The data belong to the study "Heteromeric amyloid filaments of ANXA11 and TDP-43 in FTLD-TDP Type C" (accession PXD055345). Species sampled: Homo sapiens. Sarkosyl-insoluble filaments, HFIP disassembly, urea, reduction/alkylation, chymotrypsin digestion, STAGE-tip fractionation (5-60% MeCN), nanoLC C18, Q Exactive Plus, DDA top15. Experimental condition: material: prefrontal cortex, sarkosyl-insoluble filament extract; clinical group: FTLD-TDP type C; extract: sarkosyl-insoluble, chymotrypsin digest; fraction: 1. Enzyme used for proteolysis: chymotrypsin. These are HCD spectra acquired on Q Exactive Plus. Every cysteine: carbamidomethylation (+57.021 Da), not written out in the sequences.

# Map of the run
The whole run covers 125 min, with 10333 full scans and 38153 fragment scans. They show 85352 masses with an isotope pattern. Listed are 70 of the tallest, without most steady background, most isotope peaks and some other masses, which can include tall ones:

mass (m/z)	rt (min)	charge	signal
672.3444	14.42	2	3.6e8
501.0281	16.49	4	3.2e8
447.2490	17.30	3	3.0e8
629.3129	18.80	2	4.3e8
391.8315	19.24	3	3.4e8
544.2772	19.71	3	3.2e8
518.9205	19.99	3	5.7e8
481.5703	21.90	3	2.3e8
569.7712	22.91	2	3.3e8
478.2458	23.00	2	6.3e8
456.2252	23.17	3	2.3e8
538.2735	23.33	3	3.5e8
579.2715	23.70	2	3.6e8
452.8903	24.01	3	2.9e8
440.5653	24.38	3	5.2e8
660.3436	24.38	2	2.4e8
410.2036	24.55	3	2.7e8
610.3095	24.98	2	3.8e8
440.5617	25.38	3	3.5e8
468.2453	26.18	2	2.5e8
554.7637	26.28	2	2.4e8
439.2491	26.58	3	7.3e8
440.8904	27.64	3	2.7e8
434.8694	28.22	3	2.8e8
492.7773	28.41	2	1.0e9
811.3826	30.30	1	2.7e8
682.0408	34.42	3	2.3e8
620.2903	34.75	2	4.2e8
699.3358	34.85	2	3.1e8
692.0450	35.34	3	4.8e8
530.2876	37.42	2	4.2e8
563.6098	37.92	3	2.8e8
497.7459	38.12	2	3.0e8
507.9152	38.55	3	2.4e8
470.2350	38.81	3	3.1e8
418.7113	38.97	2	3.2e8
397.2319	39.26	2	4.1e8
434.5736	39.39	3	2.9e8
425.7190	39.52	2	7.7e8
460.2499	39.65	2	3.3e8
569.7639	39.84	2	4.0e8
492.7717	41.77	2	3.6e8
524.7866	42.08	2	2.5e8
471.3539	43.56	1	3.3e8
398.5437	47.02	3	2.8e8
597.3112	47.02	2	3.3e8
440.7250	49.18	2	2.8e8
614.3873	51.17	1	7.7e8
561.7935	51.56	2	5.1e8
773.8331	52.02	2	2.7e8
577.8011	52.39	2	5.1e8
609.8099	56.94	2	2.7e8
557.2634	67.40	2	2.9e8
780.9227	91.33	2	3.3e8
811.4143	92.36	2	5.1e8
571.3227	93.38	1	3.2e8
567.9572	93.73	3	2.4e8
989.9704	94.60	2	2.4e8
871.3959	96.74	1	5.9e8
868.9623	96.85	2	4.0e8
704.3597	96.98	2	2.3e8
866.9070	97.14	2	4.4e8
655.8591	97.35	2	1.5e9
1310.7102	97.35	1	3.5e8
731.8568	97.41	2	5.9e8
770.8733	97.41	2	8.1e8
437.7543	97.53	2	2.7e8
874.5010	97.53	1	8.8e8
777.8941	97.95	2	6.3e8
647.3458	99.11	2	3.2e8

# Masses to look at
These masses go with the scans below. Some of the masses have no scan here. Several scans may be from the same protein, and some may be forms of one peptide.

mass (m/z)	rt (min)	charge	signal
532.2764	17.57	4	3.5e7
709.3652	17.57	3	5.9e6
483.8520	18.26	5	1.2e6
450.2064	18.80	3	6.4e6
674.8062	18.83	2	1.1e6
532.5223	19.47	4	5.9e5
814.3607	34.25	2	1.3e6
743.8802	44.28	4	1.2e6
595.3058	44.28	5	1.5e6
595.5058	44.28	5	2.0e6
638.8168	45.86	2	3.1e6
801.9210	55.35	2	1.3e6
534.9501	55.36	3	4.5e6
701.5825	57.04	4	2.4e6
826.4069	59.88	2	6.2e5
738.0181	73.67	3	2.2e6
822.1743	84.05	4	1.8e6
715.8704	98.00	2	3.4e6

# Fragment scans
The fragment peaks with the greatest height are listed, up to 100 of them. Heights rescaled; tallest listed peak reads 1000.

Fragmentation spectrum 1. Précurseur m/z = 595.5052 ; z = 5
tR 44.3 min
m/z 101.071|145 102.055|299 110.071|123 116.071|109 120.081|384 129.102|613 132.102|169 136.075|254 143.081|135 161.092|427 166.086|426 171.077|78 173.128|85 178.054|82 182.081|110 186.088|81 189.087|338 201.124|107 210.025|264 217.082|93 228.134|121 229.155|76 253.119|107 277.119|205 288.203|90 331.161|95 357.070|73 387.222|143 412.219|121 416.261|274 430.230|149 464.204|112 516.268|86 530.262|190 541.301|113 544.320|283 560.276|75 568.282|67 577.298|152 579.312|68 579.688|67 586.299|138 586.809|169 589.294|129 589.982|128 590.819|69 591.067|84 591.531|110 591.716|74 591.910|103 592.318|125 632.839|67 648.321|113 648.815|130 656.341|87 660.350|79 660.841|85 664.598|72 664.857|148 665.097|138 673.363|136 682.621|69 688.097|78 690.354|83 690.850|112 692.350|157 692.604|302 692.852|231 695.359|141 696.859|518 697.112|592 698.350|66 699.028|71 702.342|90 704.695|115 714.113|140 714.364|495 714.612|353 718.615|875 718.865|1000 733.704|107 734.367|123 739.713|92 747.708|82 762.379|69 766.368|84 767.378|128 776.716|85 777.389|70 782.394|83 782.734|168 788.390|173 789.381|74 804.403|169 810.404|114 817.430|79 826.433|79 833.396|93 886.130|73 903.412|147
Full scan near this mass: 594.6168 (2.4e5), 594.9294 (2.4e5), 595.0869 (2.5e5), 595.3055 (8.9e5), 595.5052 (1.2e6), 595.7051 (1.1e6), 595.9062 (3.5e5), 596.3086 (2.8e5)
Candidate: TSEQLRQVEELKKKDQEDDEQQRL via the M+1 peak
Est. probability: 90%
Identified fragments:
132.102,y1 +L
288.203,y2 +R
416.261,y3 +Q
544.320,y4 +Q
673.363,y5 +E
788.390,y6 +D
903.412,y7 +D
766.368,y12^2
189.087,b2 +TS
767.378,b19^3
810.404,b20^3 +E
656.341,y5-NH3
171.077,b2-H2O
698.350,b6-NH3
648.815,b11-NH3^2
161.092,a2
101.071,immonium Q
102.055,immonium E

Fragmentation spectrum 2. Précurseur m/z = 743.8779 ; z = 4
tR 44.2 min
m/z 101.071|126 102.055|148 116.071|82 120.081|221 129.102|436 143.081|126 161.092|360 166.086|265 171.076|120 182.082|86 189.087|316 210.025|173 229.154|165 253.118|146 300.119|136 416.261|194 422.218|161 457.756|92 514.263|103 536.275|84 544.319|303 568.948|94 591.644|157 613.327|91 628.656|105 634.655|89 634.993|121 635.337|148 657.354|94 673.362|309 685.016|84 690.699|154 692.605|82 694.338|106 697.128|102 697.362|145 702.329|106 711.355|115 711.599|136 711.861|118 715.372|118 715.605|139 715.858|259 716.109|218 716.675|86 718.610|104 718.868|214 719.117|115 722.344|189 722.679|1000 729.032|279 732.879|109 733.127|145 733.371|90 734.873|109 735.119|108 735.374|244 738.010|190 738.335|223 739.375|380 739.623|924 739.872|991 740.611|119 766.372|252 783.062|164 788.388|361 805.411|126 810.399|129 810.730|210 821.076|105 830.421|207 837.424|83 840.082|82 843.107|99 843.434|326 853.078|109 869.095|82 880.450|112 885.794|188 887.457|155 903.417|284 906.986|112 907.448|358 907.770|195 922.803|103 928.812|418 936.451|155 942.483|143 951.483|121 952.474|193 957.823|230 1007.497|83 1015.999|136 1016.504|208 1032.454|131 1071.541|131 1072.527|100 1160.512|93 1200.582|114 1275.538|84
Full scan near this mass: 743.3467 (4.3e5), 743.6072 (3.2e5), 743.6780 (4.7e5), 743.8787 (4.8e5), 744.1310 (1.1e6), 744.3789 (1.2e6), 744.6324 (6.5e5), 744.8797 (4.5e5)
Candidate: TSEQLRQVEELKKKDQEDDEQQRL
Est. probability: 99%
Identified fragments:
416.261,y3 +QRL
544.319,y4 +Q
673.362,y5 +E
788.388,y6 +D
903.417,y7 +D
1032.454,y8 +E
1160.512,y9 +Q
1275.538,y10 +D
702.329,y11^2 +K
766.372,y12^2 +K
830.421,y13^2 +K
591.644,y14^3 +L
951.483,y15^2 +E
634.655,y15^3
1015.999,y16^2 +E
805.411,y19^3 +RQV
843.107,y20^3 +L
885.794,y21^3 +Q
928.812,y22^3 +E
957.823,y23^3 +S
189.087,b2 +TS
715.372,b6
843.434,b7 +Q
422.218,b7^2
942.483,b8 +V
1071.541,b9 +E
536.275,b9^2
1200.582,b10 +E
906.986,b15^2
690.699,b17^3 +QE
729.032,b18^3 +D
810.399,b20^3 +DE
853.078,b21^3 +Q
1007.497,y16-NH3^2
171.076,b2-H2O
300.119,b3-H2O
697.362,b6-H2O
161.092,a2
739.375,precursor-H2O^4
739.623,precursor-NH3^4
101.071,immonium Q
102.055,immonium E
634.993,y15^3 13C
739.872,precursor-NH3^4 13C
810.730,b20^3 13C
1016.504,y16^2 13C

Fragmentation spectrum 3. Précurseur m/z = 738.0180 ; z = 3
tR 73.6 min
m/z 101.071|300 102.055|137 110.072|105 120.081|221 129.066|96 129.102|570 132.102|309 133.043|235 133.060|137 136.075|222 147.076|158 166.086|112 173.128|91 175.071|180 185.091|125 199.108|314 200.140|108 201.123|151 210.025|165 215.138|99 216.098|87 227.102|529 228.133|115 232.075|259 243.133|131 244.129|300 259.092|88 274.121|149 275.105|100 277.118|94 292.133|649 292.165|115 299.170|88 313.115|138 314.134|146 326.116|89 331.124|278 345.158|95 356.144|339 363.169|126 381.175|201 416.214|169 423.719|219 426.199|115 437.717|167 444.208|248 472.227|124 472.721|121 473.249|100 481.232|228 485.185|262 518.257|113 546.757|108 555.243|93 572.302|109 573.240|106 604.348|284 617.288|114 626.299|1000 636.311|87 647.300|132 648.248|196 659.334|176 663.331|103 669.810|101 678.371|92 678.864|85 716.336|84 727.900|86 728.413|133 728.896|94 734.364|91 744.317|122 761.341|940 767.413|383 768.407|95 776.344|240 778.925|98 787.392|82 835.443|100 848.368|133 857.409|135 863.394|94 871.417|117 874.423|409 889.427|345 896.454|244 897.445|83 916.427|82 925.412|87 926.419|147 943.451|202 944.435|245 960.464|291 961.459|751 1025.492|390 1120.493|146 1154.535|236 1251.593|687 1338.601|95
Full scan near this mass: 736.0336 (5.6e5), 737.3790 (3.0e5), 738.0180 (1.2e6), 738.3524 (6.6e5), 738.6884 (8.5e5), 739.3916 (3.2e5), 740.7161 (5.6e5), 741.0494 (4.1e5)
Candidate: SSQKSENISPEEEYKIACL
Est. probability: 99%
Identified fragments:
132.102,y1 +L
292.133,y2 +C
363.169,y3 +A
604.348,y5 +KI
767.413,y6 +Y
896.454,y7 +E
1025.492,y8 +E
1154.535,y9 +E
1251.593,y10 +P
626.299,y10^2
669.810,y11^2 +S
175.071,b2 +SS
518.257,b5 +QKS
647.300,b6 +E
761.341,b7 +N
381.175,b7^2
874.423,b8 +I
437.717,b8^2
961.459,b9 +S
481.232,b9^2
274.121,y2-H2O
345.158,y3-H2O
617.288,y10-H2O^2
744.317,b7-NH3
943.451,b9-H2O
944.435,b9-NH3
472.227,b9-H2O^2
472.721,b9-NH3^2
147.076,a2
173.128,int(IS-CO)
185.091,int(SP)
199.108,int(PE-CO)
200.140,int(NI-CO)
201.123,int(IS)
216.098,int(SQ)
227.102,int(PE)
228.133,int(NI)
232.075,int(AC)
259.092,int(EE)
292.165,int(YK)
313.115,int(SEN-H2O)
314.134,int(SPE)
331.124,int(SEN)
356.144,int(PEE)
444.208,int(SENI)
485.185,int(PEEE)
648.248,int(PEEEY)
776.344,int(PEEEYK)
101.071,immonium Q
102.055,immonium E
133.043,immonium C(cam)
136.075,immonium Y

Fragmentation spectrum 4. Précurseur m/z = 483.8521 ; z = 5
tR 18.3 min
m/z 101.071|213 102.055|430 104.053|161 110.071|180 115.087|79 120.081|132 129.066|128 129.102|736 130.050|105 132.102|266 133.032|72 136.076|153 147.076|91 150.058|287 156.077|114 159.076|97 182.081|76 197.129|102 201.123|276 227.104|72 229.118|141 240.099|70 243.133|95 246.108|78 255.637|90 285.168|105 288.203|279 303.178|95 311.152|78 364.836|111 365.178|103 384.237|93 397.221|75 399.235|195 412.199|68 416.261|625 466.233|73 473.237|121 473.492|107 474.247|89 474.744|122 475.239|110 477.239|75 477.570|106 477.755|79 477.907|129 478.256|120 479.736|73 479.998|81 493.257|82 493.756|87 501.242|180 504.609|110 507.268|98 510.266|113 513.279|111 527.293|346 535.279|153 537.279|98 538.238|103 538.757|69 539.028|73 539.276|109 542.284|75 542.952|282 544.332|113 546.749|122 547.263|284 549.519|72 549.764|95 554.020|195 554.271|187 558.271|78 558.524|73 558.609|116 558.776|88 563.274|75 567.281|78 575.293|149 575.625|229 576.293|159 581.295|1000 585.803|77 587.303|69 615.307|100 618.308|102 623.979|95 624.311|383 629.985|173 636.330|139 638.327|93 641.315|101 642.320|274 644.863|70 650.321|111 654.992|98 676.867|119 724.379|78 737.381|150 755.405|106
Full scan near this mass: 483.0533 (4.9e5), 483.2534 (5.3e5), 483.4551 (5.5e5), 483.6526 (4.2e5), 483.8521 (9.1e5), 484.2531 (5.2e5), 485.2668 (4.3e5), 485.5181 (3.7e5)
Candidate: RQVEELKKKDQEDDEQQRL via the M+1 peak
Est. probability: 98%
Identified fragments:
132.102,y1 +L
288.203,y2 +R
416.261,y3 +Q
285.168,b2 +RQ
384.237,b3 +V
513.279,b4 +E
642.320,b5 +E
755.405,b6 +L
504.609,b12^3
542.952,b13^3 +D
581.295,b14^3 +D
624.311,b15^3 +E
399.235,y3-NH3
527.293,y4-NH3
101.071,immonium Q
102.055,immonium E

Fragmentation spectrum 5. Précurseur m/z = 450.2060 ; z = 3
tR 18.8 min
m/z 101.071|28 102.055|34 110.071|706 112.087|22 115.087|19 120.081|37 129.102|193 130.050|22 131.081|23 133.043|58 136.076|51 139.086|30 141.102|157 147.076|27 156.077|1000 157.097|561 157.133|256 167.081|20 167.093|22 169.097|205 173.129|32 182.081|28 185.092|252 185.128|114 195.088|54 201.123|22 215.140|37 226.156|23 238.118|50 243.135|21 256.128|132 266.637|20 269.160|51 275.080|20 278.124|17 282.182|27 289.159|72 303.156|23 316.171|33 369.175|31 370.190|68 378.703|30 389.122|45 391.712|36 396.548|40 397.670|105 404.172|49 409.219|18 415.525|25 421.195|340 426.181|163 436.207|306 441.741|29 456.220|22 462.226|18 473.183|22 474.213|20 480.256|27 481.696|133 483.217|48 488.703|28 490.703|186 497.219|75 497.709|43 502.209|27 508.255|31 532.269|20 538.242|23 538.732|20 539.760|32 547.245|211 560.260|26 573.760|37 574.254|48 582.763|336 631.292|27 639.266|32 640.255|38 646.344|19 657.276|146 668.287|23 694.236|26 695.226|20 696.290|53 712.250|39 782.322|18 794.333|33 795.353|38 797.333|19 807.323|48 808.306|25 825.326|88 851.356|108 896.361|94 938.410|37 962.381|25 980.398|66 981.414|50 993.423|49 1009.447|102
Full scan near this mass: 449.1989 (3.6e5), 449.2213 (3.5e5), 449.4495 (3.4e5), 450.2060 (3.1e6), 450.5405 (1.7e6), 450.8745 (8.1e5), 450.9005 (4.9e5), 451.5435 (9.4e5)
Candidate: SPAIEGHCNNIH
Est. probability: 99%
Identified fragments:
156.077,y1 +H
269.160,y2 +I
657.276,y5 +CNN
794.333,y6 +H
397.670,y6^2
851.356,y7 +G
426.181,y7^2
980.398,y8 +E
490.703,y8^2
547.245,y9^2 +I
582.763,y10^2 +A
631.292,y11^2 +P
421.195,y11^3
185.092,b2 +SP
256.128,b3 +A
640.255,y5-NH3
962.381,y8-H2O
481.696,y8-H2O^2
538.242,y9-H2O^2
538.732,y9-NH3^2
573.760,y10-H2O^2
574.254,y10-NH3^2
167.081,b2-H2O
238.118,b3-H2O
157.097,a2
141.102,int(PA-CO)
157.133,int(AI-CO)
167.093,int(GH-CO)
169.097,int(PA)
185.128,int(AI)
195.088,int(GH)
215.140,int(IE-CO)
243.135,int(IE)
275.080,int(CN)
282.182,int(PAI)
389.122,int(CNN)
502.209,int(CNNI)
102.055,immonium E
110.071,immonium H
133.043,immonium C(cam)

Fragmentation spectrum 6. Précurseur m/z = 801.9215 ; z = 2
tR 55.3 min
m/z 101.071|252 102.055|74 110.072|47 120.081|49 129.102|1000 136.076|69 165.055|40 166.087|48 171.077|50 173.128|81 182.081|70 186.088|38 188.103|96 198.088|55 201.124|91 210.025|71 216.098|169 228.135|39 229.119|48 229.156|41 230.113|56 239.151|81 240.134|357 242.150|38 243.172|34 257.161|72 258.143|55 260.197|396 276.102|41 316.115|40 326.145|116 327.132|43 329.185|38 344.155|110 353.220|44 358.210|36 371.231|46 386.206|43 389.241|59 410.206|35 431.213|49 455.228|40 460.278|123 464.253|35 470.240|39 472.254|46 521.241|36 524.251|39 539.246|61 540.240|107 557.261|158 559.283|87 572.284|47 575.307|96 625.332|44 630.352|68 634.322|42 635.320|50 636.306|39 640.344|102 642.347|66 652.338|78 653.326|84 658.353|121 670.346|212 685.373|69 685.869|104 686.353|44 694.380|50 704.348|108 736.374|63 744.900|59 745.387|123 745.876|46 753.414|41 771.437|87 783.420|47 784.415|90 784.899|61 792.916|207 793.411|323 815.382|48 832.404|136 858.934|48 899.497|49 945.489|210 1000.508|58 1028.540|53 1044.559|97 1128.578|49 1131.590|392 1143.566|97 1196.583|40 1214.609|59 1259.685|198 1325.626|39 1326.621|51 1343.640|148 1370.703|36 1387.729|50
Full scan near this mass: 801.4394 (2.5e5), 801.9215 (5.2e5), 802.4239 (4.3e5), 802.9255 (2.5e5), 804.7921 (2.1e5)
Candidate: NTQKSVLQEDAEKL
Est. probability: 99%
Identified fragments:
260.197,y2 +KL
389.241,y3 +E
460.278,y4 +A
575.307,y5 +D
704.348,y6 +E
832.404,y7 +Q
945.489,y8 +L
1044.559,y9 +V
1131.590,y10 +S
1259.685,y11 +K
630.352,y11^2
694.380,y12^2 +Q
744.900,y13^2 +T
216.098,b2 +NT
344.155,b3 +Q
472.254,b4 +K
559.283,b5 +S
658.353,b6 +V
771.437,b7 +L
899.497,b8 +Q
1028.540,b9 +E
1143.566,b10 +D
572.284,b10^2
1214.609,b11 +A
1343.640,b12 +E
736.374,b13^2 +K
243.172,y2-NH3
371.231,y3-H2O
815.382,y7-NH3
685.373,y12-H2O^2
685.869,y12-NH3^2
198.088,b2-H2O
326.145,b3-H2O
327.132,b3-NH3
455.228,b4-NH3
640.344,b6-H2O
1196.583,b11-H2O
1325.626,b12-H2O
1326.621,b12-NH3
188.103,a2
792.916,precursor-H2O^2
793.411,precursor-NH3^2
230.113,int(TQ)
240.134,int(EK-H2O)
242.150,int(LQ)
257.161,int(QK)
258.143,int(EK)
316.115,int(EDA)
329.185,int(AEK)
358.210,int(TQK)
101.071,immonium Q
102.055,immonium E

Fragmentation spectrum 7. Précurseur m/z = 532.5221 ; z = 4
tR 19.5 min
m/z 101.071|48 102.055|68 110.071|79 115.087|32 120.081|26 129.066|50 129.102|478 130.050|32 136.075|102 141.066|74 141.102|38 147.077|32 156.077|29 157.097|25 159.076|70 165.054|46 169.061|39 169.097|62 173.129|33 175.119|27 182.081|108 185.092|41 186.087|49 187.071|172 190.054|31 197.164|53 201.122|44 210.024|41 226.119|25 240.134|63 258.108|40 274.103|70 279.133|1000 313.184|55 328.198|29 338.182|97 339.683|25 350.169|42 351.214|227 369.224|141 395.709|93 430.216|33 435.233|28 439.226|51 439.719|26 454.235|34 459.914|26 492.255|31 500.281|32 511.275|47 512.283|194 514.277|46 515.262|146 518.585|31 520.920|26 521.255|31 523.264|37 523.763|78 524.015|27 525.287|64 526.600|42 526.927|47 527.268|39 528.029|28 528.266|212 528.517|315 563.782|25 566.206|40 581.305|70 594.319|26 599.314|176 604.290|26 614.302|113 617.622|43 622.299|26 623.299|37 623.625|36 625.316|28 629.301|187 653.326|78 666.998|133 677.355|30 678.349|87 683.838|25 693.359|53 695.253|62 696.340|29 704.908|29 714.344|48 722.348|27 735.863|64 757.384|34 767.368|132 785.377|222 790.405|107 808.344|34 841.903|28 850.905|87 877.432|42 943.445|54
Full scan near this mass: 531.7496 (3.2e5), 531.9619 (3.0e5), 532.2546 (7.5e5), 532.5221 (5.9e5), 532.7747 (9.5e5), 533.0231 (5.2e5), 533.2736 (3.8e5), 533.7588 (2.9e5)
Candidate: KIGQETDKTTTRN[Deamidated]RESVY
Est. probability: 85%
Alternatives: anything else (confidence 15%)
Identified fragments:
182.081,y1 +Y
653.326,y5
563.782,y9^2
614.302,y10^2 +T
678.349,y11^2 +K
735.863,y12^2 +D
850.905,y14^2 +ET
943.445,y16^2 +GQ
629.301,y16^3
666.998,y17^3 +I
492.255,b13^3
350.169,y3-H2O
841.903,y14-H2O^2
141.102,b3-H2O^2
528.266,precursor-NH3^4
101.071,immonium Q
102.055,immonium E
136.075,immonium Y
528.517,precursor-NH3^4 13C

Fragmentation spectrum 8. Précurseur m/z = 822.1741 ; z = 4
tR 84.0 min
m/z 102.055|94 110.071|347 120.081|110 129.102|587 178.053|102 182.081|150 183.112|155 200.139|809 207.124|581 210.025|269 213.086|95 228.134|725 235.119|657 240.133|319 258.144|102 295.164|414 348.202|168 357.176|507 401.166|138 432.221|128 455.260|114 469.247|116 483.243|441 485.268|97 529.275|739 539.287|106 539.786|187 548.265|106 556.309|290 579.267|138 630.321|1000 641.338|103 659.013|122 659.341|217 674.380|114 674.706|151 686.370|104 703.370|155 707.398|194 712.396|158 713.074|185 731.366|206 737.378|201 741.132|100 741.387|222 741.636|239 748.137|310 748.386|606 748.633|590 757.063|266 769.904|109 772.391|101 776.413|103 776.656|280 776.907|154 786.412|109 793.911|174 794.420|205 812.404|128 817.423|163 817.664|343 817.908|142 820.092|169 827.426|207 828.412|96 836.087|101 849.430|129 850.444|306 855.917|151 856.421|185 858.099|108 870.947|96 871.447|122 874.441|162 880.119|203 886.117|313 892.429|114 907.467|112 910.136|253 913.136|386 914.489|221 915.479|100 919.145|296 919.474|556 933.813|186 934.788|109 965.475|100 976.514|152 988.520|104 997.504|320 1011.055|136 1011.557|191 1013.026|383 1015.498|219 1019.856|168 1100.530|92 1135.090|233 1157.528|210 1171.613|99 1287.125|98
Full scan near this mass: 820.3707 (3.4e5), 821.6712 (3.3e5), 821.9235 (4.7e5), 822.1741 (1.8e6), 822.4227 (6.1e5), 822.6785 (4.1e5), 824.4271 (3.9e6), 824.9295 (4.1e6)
Candidate: no confident match

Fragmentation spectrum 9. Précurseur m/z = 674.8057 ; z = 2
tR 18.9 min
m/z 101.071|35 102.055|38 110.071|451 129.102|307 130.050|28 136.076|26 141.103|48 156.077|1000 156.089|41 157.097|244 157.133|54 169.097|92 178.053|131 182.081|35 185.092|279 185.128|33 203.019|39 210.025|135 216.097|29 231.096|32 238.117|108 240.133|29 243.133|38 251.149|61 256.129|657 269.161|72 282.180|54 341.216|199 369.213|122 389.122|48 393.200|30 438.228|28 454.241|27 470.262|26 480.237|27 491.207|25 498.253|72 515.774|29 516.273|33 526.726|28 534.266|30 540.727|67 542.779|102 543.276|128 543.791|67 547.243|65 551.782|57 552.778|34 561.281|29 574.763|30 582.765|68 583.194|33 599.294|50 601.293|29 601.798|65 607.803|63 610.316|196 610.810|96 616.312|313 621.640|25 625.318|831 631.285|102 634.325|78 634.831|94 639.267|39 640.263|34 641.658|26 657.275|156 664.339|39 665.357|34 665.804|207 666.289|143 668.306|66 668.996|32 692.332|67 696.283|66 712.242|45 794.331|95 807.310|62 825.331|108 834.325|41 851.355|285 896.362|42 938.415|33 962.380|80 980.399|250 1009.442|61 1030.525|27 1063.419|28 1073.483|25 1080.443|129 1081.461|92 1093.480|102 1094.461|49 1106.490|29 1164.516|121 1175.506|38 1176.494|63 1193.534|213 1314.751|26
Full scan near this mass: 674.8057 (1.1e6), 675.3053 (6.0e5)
The same neutral mass as scan 5, in a different charge state and at about the same time. Recurring here: scan 5's y2, y5, y6, y7, y8, y9^2, y10^2 and y11^2.
Candidate: SPAIEGHCNNIH
Est. probability: 99%
Identified fragments:
156.077,y1 +H
269.161,y2 +I
657.275,y5 +CNN
794.331,y6 +H
851.355,y7 +G
980.399,y8 +E
1093.480,y9 +I
547.243,y9^2
1164.516,y10 +A
582.765,y10^2
631.285,y11^2 +P
185.092,b2 +SP
256.129,b3 +A
369.213,b4 +I
498.253,b5 +E
692.332,b7 +GH
1080.443,b10 +CNN
540.727,b10^2
1193.534,b11 +I
251.149,y2-H2O
834.325,y7-NH3
962.380,y8-H2O
238.117,b3-H2O
480.237,b5-H2O
1063.419,b10-NH3
1175.506,b11-H2O
1176.494,b11-NH3
157.097,a2
341.216,a4
470.262,a5
664.339,a7
665.804,precursor-H2O^2
666.289,precursor-NH3^2
141.103,int(PA-CO)
157.133,int(AI-CO)
169.097,int(PA)
185.128,int(AI)
243.133,int(IE)
282.180,int(PAI)
389.122,int(CNN)
102.055,immonium E
110.071,immonium H

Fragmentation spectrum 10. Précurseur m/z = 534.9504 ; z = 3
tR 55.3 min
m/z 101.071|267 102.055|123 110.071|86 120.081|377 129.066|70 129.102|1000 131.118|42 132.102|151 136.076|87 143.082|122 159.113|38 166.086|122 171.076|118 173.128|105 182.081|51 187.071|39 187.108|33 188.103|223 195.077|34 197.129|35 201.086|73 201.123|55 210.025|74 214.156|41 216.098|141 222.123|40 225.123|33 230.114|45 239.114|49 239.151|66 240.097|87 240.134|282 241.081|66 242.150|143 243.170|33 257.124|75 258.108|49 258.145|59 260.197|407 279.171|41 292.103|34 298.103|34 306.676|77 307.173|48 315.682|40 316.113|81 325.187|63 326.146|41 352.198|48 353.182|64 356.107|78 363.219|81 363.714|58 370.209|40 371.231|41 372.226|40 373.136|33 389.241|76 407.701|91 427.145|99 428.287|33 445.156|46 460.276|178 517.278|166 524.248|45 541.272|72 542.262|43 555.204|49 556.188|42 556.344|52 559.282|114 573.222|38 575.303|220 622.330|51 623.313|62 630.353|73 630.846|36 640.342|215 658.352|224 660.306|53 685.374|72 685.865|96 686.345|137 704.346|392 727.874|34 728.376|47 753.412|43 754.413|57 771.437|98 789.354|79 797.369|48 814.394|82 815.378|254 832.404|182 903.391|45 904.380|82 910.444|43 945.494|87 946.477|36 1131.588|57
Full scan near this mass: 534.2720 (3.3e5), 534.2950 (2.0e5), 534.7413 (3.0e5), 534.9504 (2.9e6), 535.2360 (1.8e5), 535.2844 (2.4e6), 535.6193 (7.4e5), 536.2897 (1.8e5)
Same neutral mass as scan 6, in a different charge state and at about the same time. Recurring here: that scan's y2, y3, y4, y5, y6, y7, y8 and y10.
Candidate: NTQKSVLQEDAEKL
Est. probability: 99%
Identified fragments:
132.102,y1 +L
260.197,y2 +K
389.241,y3 +E
460.276,y4 +A
575.303,y5 +D
704.346,y6 +E
832.404,y7 +Q
945.494,y8 +L
1131.588,y10 +SV
216.098,b2 +NT
559.282,b5 +QKS
658.352,b6 +V
771.437,b7 +L
243.170,y2-NH3
371.231,y3-H2O
814.394,y7-H2O
815.378,y7-NH3
407.701,y7-H2O^2
685.374,y12-H2O^2
685.865,y12-NH3^2
326.146,b3-H2O
541.272,b5-H2O
542.262,b5-NH3
640.342,b6-H2O
754.413,b7-NH3
188.103,a2
630.353,a6
298.103,int(EDA-H2O)
316.113,int(EDA)
373.136,int(QED)
428.287,int(KSVL)
445.156,int(EDAE)
101.071,immonium Q
102.055,immonium E

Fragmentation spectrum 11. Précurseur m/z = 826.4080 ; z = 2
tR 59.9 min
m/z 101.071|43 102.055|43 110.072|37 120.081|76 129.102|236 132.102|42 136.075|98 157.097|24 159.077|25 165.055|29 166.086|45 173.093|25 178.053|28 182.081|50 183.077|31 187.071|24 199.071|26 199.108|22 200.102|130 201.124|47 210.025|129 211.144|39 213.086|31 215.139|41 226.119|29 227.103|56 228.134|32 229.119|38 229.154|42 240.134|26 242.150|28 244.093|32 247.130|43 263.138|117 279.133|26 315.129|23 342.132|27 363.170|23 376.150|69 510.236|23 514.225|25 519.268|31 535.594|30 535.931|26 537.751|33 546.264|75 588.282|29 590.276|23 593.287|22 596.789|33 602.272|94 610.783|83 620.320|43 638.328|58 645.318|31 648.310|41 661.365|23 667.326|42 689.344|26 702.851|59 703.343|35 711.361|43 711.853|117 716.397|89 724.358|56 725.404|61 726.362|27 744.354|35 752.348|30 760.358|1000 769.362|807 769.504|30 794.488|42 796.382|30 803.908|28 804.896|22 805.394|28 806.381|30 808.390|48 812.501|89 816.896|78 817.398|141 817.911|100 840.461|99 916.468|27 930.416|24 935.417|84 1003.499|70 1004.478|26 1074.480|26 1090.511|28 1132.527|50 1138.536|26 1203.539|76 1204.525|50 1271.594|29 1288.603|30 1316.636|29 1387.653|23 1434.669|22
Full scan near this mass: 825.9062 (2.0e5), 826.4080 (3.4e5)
Candidate: AQYRESAEREIADL via the M+1 peak
Est. probability: 99%
Identified fragments:
132.102,y1 +L
247.130,y2 +D
716.397,y6
916.468,y8 +AE
1003.499,y9 +S
1132.527,y10 +E
726.362,y12^2 +YR
200.102,b2 +AQ
363.170,b3 +Y
519.268,b4 +R
648.310,b5 +E
806.381,b7 +SA
935.417,b8 +E
546.264,b9^2 +R
610.783,b10^2 +E
667.326,b11^2 +I
702.851,b12^2 +A
760.358,b13^2 +D
229.119,y2-H2O
1434.669,y12-NH3
183.077,b2-NH3
1074.480,b9-NH3
537.751,b9-NH3^2
1203.539,b10-NH3
602.272,b10-NH3^2
1316.636,b11-NH3
1387.653,b12-NH3
816.896,precursor-H2O^2
817.398,precursor-NH3^2
159.077,int(SA)
187.071,int(AD)
101.071,immonium Q
102.055,immonium E
136.075,immonium Y

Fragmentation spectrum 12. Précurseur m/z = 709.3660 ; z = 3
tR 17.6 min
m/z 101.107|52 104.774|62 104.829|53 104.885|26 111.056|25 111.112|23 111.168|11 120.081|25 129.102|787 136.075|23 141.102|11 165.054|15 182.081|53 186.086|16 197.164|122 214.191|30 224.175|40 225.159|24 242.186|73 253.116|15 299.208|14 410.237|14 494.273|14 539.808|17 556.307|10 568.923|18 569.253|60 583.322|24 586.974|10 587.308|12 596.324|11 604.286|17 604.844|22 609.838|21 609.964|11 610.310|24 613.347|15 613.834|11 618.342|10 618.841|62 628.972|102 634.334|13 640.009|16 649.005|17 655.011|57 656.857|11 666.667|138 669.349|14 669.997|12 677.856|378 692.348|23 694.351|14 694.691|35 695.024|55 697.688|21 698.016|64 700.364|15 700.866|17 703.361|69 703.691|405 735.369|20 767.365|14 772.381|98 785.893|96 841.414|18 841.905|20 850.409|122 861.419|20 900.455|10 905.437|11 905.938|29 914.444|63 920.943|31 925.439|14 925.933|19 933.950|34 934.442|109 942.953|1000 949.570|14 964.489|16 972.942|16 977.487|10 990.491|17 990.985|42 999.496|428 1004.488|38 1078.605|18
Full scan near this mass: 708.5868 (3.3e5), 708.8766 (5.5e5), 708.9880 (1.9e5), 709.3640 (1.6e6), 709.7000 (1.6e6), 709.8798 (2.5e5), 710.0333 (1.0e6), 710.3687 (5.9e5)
Compared with scan 7, this peptide measures about 0.98 Da lighter. Shared peaks include scan 7's y1. Moved by the same mass, divided by the ion's charge: scan 7's y11^2 to 677.856, y12^2 to 735.369, y14^2 to 850.409, y16^2 to 942.953, y16^3 to 628.972.
Candidate: KIGQETDKTTTRNRESVY
Est. probability: 99%
Identified fragments:
182.081,y1 +Y
767.365,y6
677.856,y11^2
735.369,y12^2 +D
785.893,y13^2 +T
850.409,y14^2 +E
914.444,y15^2 +Q
609.964,y15^3
942.953,y16^2 +G
628.972,y16^3
999.496,y17^2 +I
666.667,y17^3
242.186,b2 +KI
299.208,b3 +G
556.307,b5 +QE
772.381,b7 +TD
669.349,y11-NH3^2
841.414,y14-H2O^2
841.905,y14-NH3^2
905.437,y15-H2O^2
905.938,y15-NH3^2
933.950,y16-H2O^2
934.442,y16-NH3^2
990.491,y17-H2O^2
990.985,y17-NH3^2
224.175,b2-H2O
225.159,b2-NH3
141.102,b3-H2O^2
410.237,b4-NH3
964.489,b17-NH3^2
101.107,a1
214.191,a2
703.361,precursor-H2O^3
703.691,precursor-NH3^3
186.086,int(GQ)
136.075,immonium Y

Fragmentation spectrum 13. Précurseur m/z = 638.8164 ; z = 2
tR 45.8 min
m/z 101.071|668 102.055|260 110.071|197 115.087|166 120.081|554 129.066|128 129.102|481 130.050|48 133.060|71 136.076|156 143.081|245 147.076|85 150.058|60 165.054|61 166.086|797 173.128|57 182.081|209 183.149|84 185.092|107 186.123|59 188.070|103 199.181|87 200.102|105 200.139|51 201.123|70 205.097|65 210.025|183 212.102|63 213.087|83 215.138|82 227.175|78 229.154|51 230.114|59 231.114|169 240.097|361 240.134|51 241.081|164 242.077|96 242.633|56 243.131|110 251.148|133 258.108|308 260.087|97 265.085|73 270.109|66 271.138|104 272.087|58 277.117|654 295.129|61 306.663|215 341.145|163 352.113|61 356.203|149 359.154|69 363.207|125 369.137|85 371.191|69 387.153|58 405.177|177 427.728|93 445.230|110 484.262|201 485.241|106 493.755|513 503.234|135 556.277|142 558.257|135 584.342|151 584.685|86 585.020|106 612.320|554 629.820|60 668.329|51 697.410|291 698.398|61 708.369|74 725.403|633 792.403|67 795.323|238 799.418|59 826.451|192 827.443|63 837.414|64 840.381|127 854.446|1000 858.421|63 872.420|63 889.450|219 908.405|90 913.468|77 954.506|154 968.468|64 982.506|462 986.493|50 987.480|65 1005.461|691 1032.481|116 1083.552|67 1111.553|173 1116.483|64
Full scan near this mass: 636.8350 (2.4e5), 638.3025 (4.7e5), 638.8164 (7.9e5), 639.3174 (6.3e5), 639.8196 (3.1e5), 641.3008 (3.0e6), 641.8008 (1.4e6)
Candidate: RAQQQLEQEF
Est. probability: 98%
Identified fragments:
166.086,y1 +F
295.129,y2 +E
356.203,b3 +RAQ
484.262,b4 +Q
612.320,b5 +Q
306.663,b5^2
725.403,b6 +L
363.207,b6^2
854.446,b7 +E
427.728,b7^2
982.506,b8 +Q
1111.553,b9 +E
556.277,b9^2
277.117,y2-H2O
405.177,y3-H2O
837.414,b7-NH3
697.410,a6
826.451,a7
954.506,a8
1083.552,a9
369.137,int(EQE-H2O)
371.191,int(QLE)
387.153,int(EQE)
101.071,immonium Q
102.055,immonium E
120.081,immonium F

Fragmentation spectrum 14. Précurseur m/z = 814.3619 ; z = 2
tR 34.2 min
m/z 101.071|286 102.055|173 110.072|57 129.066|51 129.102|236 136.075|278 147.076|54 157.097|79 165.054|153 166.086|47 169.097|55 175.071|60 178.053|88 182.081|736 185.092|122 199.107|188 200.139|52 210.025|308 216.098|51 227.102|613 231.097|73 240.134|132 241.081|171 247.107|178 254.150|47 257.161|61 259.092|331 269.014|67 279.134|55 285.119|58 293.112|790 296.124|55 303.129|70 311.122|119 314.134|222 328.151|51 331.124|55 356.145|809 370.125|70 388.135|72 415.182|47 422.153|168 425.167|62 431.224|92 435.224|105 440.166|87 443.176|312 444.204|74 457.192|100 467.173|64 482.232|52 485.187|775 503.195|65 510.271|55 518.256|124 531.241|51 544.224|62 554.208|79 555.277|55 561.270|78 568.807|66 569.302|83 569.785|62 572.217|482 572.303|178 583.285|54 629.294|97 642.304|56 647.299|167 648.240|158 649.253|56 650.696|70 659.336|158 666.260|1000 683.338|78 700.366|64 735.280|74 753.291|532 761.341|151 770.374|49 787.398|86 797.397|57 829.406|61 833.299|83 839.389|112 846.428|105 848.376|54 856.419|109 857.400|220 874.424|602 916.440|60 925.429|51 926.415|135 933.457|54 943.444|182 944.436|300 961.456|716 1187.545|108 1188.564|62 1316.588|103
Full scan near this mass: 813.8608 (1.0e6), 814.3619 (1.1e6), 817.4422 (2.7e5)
Candidate: SSQKSENISPEEEY via the M+1 peak
Est. probability: 99%
Identified fragments:
182.081,y1 +Y
311.122,y2 +E
440.166,y3 +E
666.260,y5 +PE
753.291,y6 +S
175.071,b2 +SS
303.129,b3 +Q
431.224,b4 +K
518.256,b5 +S
647.299,b6 +E
761.341,b7 +N
874.424,b8 +I
961.456,b9 +S
1187.545,b11 +PE
1316.588,b12 +E
293.112,y2-H2O
422.153,y3-H2O
735.280,y6-H2O
285.119,b3-H2O
856.419,b8-H2O
857.400,b8-NH3
943.444,b9-H2O
944.436,b9-NH3
147.076,a2
846.428,a8
933.457,a9
157.097,int(SP-CO)
185.092,int(SP)
199.107,int(PE-CO)
216.098,int(SQ)
227.102,int(PE)
231.097,int(EE-CO)
241.081,int(EE-H2O)
257.161,int(QK)
259.092,int(EE)
296.124,int(SPE-H2O)
314.134,int(SPE)
331.124,int(SEN)
356.145,int(PEE)
370.125,int(EEE-H2O)
388.135,int(EEE)
443.176,int(SPEE)
444.204,int(SENI)
485.187,int(PEEE)
101.071,immonium Q
102.055,immonium E
136.075,immonium Y

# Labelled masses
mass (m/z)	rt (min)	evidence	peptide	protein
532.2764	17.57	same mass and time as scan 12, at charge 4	KIGQETDKTTTRNRESVY	NCKAP1
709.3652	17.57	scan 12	KIGQETDKTTTRNRESVY	NCKAP1
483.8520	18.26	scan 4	RQVEELKKKDQEDDEQQRL via the M+1 peak	RABEP1
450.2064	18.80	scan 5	SPAIEGHCNNIH	NCKAP1
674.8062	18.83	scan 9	SPAIEGHCNNIH	NCKAP1
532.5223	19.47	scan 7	KIGQETDKTTTRN[Deamidated]RESVY	NCKAP1
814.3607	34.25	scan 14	SSQKSENISPEEEY via the M+1 peak	NCKAP1
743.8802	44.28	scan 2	TSEQLRQVEELKKKDQEDDEQQRL	RABEP1
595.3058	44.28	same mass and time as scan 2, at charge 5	TSEQLRQVEELKKKDQEDDEQQRL	RABEP1
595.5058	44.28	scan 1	TSEQLRQVEELKKKDQEDDEQQRL via the M+1 peak	RABEP1
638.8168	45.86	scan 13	RAQQQLEQEF	RABEP1
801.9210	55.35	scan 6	NTQKSVLQEDAEKL	RABEP1
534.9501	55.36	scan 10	NTQKSVLQEDAEKL	RABEP1
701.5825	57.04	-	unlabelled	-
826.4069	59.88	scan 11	AQYRESAEREIADL via the M+1 peak	RABEP1
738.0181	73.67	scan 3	SSQKSENISPEEEYKIACL	NCKAP1
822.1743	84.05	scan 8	unlabelled	-
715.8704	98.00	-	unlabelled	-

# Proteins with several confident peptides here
- Scans 1, 2, 4, 6, 10, 11 and 13: 5 peptides of Rab GTPase-binding effector protein 1 (RABEP1, Q15276). These scans cover residues 30-39, 144-157, 242-255 and 306-329 of its 862 residues.
- Scans 3, 5, 7, 9, 12 and 14: 4 peptides of Nck-associated protein 1 (NCKAP1, Q9Y2A7). These scans cover residues 980-998, 1019-1030 and 1068-1085 of its 1128 residues.